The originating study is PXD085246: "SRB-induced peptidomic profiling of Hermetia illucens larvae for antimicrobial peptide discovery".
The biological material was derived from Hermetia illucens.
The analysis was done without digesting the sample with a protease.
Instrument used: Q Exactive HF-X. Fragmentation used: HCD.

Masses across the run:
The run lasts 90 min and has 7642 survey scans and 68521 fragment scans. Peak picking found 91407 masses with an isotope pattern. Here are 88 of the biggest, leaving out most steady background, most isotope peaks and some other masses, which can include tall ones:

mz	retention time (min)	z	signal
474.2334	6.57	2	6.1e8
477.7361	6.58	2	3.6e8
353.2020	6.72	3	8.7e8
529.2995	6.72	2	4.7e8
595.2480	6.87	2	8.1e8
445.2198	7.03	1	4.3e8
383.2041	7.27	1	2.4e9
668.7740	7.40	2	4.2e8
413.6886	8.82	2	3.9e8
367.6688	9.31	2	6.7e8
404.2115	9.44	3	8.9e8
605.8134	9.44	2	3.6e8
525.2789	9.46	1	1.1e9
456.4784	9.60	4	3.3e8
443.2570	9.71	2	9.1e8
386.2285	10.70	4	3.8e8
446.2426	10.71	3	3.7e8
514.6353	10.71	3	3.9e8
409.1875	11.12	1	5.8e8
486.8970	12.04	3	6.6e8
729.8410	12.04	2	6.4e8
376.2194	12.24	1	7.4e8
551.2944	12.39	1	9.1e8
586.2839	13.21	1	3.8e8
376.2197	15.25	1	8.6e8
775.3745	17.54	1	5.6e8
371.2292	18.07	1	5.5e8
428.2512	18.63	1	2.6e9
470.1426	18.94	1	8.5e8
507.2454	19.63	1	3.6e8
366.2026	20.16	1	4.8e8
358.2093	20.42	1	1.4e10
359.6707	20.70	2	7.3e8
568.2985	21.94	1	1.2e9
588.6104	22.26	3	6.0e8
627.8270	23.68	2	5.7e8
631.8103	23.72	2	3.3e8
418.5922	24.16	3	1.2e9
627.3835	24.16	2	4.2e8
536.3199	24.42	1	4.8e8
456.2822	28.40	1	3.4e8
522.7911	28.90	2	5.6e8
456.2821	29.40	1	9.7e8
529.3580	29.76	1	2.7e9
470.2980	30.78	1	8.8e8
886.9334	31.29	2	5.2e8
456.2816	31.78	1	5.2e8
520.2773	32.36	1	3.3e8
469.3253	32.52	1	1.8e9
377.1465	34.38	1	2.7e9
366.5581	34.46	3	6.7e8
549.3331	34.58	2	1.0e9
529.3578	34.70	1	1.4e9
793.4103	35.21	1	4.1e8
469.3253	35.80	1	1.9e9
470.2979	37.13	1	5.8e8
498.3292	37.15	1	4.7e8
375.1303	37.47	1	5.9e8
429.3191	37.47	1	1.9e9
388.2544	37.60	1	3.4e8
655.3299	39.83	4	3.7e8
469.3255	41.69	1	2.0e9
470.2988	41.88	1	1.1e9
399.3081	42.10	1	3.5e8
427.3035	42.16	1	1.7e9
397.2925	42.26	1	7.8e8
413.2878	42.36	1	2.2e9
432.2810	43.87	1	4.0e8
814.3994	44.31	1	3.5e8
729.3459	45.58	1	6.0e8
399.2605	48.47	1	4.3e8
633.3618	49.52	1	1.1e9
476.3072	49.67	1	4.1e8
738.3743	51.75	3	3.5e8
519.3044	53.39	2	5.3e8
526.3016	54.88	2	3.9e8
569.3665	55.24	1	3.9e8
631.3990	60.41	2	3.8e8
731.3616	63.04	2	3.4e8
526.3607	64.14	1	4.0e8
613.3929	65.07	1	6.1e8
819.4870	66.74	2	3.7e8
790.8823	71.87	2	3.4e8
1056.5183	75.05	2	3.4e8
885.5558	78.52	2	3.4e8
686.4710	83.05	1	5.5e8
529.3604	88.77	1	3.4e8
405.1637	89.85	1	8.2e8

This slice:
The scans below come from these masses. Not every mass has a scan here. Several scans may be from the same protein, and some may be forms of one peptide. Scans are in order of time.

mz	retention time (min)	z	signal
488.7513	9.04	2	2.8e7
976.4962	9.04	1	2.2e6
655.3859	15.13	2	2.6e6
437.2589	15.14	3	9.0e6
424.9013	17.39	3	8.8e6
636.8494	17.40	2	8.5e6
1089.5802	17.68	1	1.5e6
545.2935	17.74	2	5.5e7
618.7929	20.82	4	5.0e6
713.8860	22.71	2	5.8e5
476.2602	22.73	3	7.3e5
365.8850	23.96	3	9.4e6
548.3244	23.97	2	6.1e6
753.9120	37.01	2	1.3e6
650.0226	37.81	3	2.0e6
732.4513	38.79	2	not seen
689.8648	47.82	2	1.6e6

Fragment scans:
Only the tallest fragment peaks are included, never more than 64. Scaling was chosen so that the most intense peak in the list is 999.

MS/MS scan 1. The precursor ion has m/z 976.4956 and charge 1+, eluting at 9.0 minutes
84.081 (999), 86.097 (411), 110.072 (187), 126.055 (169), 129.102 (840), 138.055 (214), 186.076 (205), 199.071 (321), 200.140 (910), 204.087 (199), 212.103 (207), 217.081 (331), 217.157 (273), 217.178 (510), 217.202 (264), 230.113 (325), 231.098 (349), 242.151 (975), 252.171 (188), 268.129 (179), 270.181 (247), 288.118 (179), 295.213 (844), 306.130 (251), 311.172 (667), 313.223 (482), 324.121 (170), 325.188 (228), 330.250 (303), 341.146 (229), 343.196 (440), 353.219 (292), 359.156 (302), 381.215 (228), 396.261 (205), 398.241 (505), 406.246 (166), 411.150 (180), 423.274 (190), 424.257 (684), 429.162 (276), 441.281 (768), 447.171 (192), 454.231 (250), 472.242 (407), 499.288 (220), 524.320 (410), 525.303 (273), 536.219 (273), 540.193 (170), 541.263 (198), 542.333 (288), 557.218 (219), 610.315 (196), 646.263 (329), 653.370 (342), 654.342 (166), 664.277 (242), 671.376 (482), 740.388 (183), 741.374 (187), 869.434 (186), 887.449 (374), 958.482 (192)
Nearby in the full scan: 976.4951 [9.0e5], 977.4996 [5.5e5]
Top candidate: AKLQTESEA (0.99)
Explained peaks: imm K-NH3 (84.08), imm L/I (86.10), b2 (200.14), y3-H2O (288.12), y3 (306.13), b3 (313.22), internal LQT-H2O (325.19), internal QTE-H2O (341.15), internal LQT (343.20), internal QTE (359.16), b4-H2O (423.27), b4-NH3 (424.26), b4 (441.28), internal TESE (447.17), internal LQTE (472.24), b5-H2O (524.32), b5-NH3 (525.30), y5 (536.22), b5 (542.33), y6-H2O (646.26), b6-H2O (653.37), b6-NH3 (654.34), y6 (664.28), b6 (671.38), b7-H2O (740.39), b7-NH3 (741.37), b8-H2O (869.43), b8 (887.45), precursor-H2O (958.48)

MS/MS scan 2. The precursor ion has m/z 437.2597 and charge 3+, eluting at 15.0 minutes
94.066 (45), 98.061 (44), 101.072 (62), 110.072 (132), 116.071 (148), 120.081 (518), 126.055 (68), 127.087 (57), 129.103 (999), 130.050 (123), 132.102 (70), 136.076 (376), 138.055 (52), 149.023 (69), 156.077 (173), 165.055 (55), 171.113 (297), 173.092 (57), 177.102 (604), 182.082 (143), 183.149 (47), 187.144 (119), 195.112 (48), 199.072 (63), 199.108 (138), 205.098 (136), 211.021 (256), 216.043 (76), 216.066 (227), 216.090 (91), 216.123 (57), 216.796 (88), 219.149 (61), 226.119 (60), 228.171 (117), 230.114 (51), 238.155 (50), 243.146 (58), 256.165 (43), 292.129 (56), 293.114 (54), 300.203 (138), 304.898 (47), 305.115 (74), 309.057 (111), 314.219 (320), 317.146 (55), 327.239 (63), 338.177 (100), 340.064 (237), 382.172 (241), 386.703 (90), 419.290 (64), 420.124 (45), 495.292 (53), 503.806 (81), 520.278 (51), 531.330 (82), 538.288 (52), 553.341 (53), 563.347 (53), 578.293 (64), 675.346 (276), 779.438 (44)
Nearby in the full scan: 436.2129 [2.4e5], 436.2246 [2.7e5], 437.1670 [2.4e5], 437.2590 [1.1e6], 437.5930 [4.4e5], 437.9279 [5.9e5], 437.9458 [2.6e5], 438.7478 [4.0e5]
Top candidate: GFVKVVKNKQY (0.90)
Explained peaks: imm Q (101.07), imm F (120.08), imm Y (136.08), a2 (177.10), y1 (182.08), b2 (205.10), y2-H2O (292.13), y2-NH3 (293.11), internal VKV (327.24), y8-NH3^2 (495.29), y8^2 (503.81), b5 (531.33), y9^2 (553.34), y6 (779.44)

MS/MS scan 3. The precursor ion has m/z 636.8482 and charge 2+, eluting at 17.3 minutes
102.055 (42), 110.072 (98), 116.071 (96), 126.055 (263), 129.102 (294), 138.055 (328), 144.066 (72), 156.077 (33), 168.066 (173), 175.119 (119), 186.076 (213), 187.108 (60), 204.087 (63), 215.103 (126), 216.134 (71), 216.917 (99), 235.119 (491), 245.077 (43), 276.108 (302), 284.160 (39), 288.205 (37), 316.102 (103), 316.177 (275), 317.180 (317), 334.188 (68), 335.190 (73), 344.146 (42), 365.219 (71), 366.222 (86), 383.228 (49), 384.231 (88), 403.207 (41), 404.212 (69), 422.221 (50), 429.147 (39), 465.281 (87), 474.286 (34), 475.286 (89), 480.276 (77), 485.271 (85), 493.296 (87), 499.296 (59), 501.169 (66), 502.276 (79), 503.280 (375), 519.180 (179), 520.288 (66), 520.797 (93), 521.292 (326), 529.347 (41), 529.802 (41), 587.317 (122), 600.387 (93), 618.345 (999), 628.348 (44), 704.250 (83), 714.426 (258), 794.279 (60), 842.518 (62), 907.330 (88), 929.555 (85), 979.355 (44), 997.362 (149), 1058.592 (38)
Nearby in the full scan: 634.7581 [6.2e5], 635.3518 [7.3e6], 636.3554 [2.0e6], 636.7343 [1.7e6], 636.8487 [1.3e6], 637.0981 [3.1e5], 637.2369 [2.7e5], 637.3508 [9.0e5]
Top candidate: VDESKNAQILR (0.99)
Explained peaks: imm E (102.06), y1 (175.12), a2 (187.11), b2 (215.10), y2 (288.21), b3 (344.15), y8^2 (465.28), y9-H2O^2 (520.80), y9-NH3^2 (521.29), y4 (529.35), y9^2 (529.80), y10^2 (587.32), y5 (600.39), y6 (714.43), y7 (842.52), y8 (929.56), y9 (1058.59)

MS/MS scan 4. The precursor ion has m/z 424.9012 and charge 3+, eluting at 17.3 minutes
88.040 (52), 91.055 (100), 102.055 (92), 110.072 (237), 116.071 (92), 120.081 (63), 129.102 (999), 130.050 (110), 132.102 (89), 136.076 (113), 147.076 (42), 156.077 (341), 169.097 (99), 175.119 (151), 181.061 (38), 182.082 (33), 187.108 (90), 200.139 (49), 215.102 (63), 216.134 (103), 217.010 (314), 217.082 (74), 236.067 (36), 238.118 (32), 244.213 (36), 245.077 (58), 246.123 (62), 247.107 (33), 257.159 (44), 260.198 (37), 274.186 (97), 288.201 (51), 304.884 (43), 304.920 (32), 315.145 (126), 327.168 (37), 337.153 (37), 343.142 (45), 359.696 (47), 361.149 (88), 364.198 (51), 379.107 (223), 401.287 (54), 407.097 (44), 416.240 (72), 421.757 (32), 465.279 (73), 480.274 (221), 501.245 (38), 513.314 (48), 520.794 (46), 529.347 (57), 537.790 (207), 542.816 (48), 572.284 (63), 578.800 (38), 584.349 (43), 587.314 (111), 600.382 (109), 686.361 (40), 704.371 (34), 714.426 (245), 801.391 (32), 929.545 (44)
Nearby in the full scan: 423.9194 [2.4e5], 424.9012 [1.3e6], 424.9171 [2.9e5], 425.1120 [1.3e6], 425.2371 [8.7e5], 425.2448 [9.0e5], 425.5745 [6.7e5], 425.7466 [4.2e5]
The same neutral mass as scan 3, in a different charge state and at about the same time. Recurring here: scan 3's y1, y2, y4, y5, y6, y8, y8^2 and y10^2.
Top candidate: VDESKNAQILR (0.99)
Explained peaks: imm D (88.04), imm E (102.06), y1 (175.12), a2 (187.11), b2 (215.10), y2 (288.20), y3 (401.29), y7^2 (421.76), y8^2 (465.28), y9-H2O^2 (520.79), y4 (529.35), y10-NH3^2 (578.80), y10^2 (587.31), y5 (600.38), y6 (714.43), y8 (929.55)

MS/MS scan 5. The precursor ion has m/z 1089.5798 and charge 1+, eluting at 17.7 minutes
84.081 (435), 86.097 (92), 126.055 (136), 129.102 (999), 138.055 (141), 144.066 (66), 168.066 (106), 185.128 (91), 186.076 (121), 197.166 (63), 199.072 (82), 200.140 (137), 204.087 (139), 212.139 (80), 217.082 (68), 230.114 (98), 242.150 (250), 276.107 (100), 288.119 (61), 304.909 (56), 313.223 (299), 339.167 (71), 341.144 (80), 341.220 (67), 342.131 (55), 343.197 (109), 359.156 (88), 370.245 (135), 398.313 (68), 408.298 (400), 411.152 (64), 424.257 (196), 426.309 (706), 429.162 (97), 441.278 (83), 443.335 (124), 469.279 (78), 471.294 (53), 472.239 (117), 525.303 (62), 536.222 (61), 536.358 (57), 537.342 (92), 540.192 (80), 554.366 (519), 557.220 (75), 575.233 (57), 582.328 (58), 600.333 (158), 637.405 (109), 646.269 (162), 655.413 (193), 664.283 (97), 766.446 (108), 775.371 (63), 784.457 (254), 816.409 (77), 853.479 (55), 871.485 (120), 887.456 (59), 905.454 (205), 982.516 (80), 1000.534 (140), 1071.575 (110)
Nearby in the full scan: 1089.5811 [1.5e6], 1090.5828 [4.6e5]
Against scan 1, this peptide measures about 113.08 Da heavier. Shared peaks include scan 1's y5 and y6. Shifted by that mass: scan 1's b2 to 313.22 (b3 here), b3 to 426.31 (b4 here), b4 to 554.37 (b5 here), b5 to 655.41 (b6 here), b6 to 784.46 (b7 here).
Top candidate: LAKLQTESEA (0.99)
Explained peaks: imm K-NH3 (84.08), imm L/I (86.10), b2 (185.13), y3-H2O (288.12), b3 (313.22), internal QTE-H2O (341.14), internal LQT (343.20), internal QTE (359.16), internal KLQ (370.25), a4 (398.31), b4 (426.31), internal KLQT (471.29), internal LQTE (472.24), y5 (536.22), b5-H2O (536.36), b5-NH3 (537.34), b5 (554.37), b6-H2O (637.41), y6-H2O (646.27), b6 (655.41), y6 (664.28), b7-H2O (766.45), b7 (784.46), b8-H2O (853.48), b8 (871.49), y8-H2O (887.46), y8 (905.45), b9-H2O (982.52), b9 (1000.53), precursor-H2O (1071.58)

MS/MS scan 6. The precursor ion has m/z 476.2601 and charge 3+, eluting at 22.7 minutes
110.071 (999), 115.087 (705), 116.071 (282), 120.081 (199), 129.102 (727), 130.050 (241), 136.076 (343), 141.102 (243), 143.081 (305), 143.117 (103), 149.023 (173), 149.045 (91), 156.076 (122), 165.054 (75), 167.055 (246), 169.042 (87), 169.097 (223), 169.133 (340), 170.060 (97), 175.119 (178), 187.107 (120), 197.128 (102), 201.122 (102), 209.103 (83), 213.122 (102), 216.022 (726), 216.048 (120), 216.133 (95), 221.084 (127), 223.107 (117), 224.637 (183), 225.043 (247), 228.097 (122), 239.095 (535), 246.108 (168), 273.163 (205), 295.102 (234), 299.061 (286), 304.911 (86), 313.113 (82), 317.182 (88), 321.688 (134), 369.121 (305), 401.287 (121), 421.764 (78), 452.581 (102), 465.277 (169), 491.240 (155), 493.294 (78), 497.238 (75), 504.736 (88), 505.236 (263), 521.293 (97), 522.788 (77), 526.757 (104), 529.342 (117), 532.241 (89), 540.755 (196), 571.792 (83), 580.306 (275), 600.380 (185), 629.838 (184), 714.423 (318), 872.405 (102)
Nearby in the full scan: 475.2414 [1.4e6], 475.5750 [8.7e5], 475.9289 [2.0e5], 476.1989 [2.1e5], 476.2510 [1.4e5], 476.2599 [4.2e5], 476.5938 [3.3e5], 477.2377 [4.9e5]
Against scan 3, this peptide measures about 154.08 Da heavier. Recurring here: that scan's y1, y4, y5, y6 and y8^2.
Top candidate: GPVDESKNAQILR (0.90)
Explained peaks: y1 (175.12), y3 (401.29), y7^2 (421.76), y8^2 (465.28), b10-H2O^2 (504.74), b10-NH3^2 (505.24), y9-NH3^2 (521.29), y4 (529.34), y5 (600.38), y6 (714.42)

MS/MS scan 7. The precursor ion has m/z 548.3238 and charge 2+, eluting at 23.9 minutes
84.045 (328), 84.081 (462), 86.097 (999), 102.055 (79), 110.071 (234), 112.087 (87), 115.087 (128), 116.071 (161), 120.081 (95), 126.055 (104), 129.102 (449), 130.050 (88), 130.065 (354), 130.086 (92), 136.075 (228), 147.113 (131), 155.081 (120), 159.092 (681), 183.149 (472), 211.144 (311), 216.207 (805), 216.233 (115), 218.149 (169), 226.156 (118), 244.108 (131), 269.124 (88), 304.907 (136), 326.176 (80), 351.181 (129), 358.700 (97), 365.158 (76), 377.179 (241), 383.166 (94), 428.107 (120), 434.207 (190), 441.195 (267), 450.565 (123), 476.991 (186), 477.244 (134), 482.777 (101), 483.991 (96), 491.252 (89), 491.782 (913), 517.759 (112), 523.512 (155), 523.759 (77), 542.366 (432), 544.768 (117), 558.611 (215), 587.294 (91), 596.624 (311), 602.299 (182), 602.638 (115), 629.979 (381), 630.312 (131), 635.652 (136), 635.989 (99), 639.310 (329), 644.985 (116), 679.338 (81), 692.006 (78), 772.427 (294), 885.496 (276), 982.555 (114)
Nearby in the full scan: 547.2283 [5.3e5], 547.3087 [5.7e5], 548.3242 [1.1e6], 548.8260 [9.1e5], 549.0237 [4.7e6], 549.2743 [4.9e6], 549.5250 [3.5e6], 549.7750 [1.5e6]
Top candidate: IPLDDPKVAK (0.95)
Explained peaks: imm K-NH3 (84.08), imm L/I (86.10), y1-H2O (129.10), y1-NH3 (130.09), y1 (147.11), a2 (183.15), b2 (211.14), y2 (218.15), internal PLDD (441.20), y9-H2O^2 (482.78), y9^2 (491.78), y5 (542.37), y7 (772.43), y8 (885.50), y9 (982.56)

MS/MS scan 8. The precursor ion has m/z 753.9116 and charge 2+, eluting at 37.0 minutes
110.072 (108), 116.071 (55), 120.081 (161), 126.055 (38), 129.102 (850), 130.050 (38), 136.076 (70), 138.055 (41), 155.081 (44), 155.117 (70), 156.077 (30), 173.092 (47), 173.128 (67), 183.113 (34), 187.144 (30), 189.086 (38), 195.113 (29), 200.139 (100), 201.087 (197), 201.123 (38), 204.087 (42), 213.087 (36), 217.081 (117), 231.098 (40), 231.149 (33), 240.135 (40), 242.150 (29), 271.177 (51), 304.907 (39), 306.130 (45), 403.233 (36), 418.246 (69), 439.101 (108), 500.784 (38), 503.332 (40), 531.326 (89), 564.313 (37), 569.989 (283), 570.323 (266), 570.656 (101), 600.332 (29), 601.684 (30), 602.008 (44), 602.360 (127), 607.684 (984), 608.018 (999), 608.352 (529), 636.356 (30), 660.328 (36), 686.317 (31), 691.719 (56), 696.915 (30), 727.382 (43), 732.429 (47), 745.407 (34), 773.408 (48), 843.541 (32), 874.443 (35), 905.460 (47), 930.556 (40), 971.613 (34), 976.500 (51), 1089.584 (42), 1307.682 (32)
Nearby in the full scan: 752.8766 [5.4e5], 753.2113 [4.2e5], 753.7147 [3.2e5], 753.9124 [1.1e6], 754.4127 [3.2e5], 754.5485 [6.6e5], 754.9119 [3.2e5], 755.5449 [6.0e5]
Relative to scan 5, the neutral mass is about 417.24 Da heavier. Shared peaks include that scan's y8. Shifted by that mass: that scan's b2 to 602.36 (b6 here), b4 to 843.54 (b8 here), b5 to 971.61 (b9 here).
Top candidate: KAAFLAKLQTESEA (0.99)
Explained peaks: imm F (120.08), b2-NH3 (183.11), b2 (200.14), y2-H2O (201.09), b3 (271.18), y3 (306.13), b4 (418.25), a5 (503.33), b5 (531.33), b6 (602.36), b12-NH3^2 (636.36), precursor-NH3^2 (745.41), b8 (843.54), y8 (905.46), b9 (971.61), y9 (976.50), y10 (1089.58), y12 (1307.68)

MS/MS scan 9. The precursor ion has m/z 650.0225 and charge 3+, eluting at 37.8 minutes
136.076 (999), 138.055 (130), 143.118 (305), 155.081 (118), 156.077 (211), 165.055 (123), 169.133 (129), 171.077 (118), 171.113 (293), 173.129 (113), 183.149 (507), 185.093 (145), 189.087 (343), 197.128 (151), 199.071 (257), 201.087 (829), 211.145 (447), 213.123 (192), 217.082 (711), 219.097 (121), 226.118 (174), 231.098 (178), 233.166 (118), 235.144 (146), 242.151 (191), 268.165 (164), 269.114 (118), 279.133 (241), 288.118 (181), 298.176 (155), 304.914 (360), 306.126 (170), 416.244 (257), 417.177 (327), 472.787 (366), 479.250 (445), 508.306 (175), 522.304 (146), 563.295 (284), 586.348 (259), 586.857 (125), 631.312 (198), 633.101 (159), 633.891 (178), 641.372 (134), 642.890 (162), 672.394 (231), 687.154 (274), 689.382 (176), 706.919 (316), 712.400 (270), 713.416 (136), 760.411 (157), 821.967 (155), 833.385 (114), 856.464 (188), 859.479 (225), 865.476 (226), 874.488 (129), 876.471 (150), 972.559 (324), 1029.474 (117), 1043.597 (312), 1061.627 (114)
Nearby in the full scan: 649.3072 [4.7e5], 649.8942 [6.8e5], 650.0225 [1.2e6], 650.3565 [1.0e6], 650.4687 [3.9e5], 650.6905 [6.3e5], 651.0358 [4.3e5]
Relative to scan 8, this peptide measures about 441.24 Da heavier. The peaks in common include scan 8's y3. Moved by the same mass: that scan's b2 to 641.37 (b6 here), b3 to 712.40 (b7 here), b4 to 859.48 (b8 here), b5 to 972.56 (b9 here), b6 to 1043.60 (b10 here).
Top candidate: VADRKAAFLAKLQTESEA (0.99)
Explained peaks: a2 (143.12), b2 (171.11), y2-H2O (201.09), y2 (219.10), y3-H2O (288.12), y3 (306.13), b10^2 (522.30), b11^2 (586.35), b12-H2O^2 (633.89), b6 (641.37), b12^2 (642.89), b13^2 (706.92), b7 (712.40), b15^2 (821.97), b16-H2O^2 (856.46), b8 (859.48), b16^2 (865.48), b9 (972.56), b10 (1043.60)

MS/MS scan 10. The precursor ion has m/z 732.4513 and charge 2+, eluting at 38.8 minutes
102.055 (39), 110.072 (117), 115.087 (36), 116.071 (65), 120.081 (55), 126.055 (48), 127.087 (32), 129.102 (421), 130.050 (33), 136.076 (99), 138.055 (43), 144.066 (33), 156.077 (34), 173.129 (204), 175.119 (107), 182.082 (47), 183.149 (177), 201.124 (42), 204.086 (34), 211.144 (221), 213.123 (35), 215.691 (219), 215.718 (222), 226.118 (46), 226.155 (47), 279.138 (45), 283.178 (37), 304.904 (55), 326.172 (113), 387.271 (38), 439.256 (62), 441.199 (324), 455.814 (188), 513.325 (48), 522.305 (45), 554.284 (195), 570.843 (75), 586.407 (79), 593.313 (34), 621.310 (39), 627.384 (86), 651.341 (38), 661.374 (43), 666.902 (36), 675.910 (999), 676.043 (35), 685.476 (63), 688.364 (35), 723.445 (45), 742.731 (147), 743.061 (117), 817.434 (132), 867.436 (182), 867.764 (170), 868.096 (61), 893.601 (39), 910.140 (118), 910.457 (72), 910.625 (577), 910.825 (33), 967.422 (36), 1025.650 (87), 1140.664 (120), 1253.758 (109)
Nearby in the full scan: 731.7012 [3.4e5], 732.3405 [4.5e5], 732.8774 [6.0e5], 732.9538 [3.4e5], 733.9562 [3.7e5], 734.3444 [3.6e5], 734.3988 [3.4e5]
Compared with scan 7, this peptide measures about 368.25 Da heavier. Recurring here: that scan's b2. Shifted by that mass, divided by the ion's charge: that scan's y2 to 586.41 (y5 here), y5 to 910.63 (y8 here), y7 to 1140.66 (y10 here), y8 to 1253.76 (y11 here), y9^2 to 675.91 (y12^2 here).
Top candidate: IPLDDPKVAKVLR (0.99)
Explained peaks: y1 (175.12), a2 (183.15), b2 (211.14), internal PK (226.16), internal PLD (326.17), y3 (387.27), b4 (439.26), internal PLDD (441.20), y8^2 (455.81), y9^2 (513.33), b5 (554.28), y10^2 (570.84), y5 (586.41), y11^2 (627.38), b6 (651.34), y12-H2O^2 (666.90), y12^2 (675.91), y6 (685.48), precursor-H2O^2 (723.45), y8-NH3 (893.60), y8 (910.63), y9 (1025.65), y10 (1140.66), y11 (1253.76)

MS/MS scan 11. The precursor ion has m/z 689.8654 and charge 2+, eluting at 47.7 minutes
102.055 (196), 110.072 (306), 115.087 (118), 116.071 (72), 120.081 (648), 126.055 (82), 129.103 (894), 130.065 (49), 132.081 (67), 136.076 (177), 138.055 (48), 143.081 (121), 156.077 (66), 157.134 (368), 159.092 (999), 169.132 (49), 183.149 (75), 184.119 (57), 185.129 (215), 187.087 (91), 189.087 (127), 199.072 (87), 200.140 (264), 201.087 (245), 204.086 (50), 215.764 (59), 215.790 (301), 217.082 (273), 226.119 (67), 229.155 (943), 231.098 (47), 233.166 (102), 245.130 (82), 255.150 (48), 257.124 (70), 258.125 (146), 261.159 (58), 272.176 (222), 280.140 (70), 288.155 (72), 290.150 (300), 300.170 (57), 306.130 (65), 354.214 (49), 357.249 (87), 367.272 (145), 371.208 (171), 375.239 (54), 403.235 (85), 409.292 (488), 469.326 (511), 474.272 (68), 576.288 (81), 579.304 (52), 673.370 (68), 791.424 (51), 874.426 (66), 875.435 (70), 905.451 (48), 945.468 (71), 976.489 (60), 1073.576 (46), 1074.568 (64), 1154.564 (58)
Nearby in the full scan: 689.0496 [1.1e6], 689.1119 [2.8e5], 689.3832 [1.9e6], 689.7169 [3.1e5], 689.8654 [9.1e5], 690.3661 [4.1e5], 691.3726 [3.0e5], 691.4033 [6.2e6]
Against scan 8, this peptide measures about 128.09 Da lighter. The peaks in common include scan 8's y3, y8 and y9. Shifted by that mass: that scan's b3 to 143.08 (b2 here), b4 to 290.15 (b3 here), b5 to 403.24 (b4 here), b6 to 474.27 (b5 here).
Top candidate: AAFLAKLQTESEA (0.70)
Explained peaks: imm E (102.06), a2 (115.09), imm F (120.08), b2 (143.08), y2-H2O (201.09), b3 (290.15), y3 (306.13), a4 (375.24), b4 (403.24), b5 (474.27), y8 (905.45), y9 (976.49)

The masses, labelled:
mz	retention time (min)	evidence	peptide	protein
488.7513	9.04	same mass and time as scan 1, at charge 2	AKLQTESEA	Large ribosomal subunit protein uL18 (A0A7R8URU5)
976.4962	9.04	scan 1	AKLQTESEA	Large ribosomal subunit protein uL18 (A0A7R8URU5)
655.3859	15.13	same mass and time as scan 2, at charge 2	GFVKVVKNKQY	Large ribosomal subunit protein uL18 (A0A7R8URU5)
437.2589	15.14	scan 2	GFVKVVKNKQY	Large ribosomal subunit protein uL18 (A0A7R8URU5)
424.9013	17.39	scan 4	VDESKNAQILR	Uncharacterized protein (A0A7R8YRS7)
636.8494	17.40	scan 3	VDESKNAQILR	Uncharacterized protein (A0A7R8YRS7)
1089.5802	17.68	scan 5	LAKLQTESEA	Large ribosomal subunit protein uL18 (A0A7R8URU5)
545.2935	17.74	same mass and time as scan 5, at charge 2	LAKLQTESEA	Large ribosomal subunit protein uL18 (A0A7R8URU5)
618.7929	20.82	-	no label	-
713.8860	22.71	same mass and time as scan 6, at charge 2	GPVDESKNAQILR	Uncharacterized protein (A0A7R8YRS7)
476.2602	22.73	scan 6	GPVDESKNAQILR	Uncharacterized protein (A0A7R8YRS7)
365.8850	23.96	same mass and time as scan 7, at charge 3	IPLDDPKVAK	Uncharacterized protein (A0A7R8UMF6)
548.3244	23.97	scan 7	IPLDDPKVAK	Uncharacterized protein (A0A7R8UMF6)
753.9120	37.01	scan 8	KAAFLAKLQTESEA	Large ribosomal subunit protein uL18 (A0A7R8URU5)
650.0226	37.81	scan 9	VADRKAAFLAKLQTESEA	Large ribosomal subunit protein uL18 (A0A7R8URU5)
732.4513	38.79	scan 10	IPLDDPKVAKVLR	Uncharacterized protein (A0A7R8UMF6)
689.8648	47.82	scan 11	AAFLAKLQTESEA (uncertain)	Large ribosomal subunit protein uL18 (A0A7R8URU5), if the peptide is right

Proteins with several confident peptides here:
- Scans 1, 2, 5, 8 and 9: 5 peptides of Large ribosomal subunit protein uL18 (HERILL_LOCUS8673, A0A7R8URU5). These scans cover residues 2-12 and 281-298 of its 298 residues. Scan 11 may belong here too.
- Scans 3, 4 and 6: 2 peptides of Uncharacterized protein (HERILL_LOCUS6157, A0A7R8YRS7). These scans cover residues 17-29 of its 105 residues.
- Scans 7 and 10: 2 peptides of Uncharacterized protein (HERILL_LOCUS6160, A0A7R8UMF6). These scans cover residues 17-29 of its 104 residues.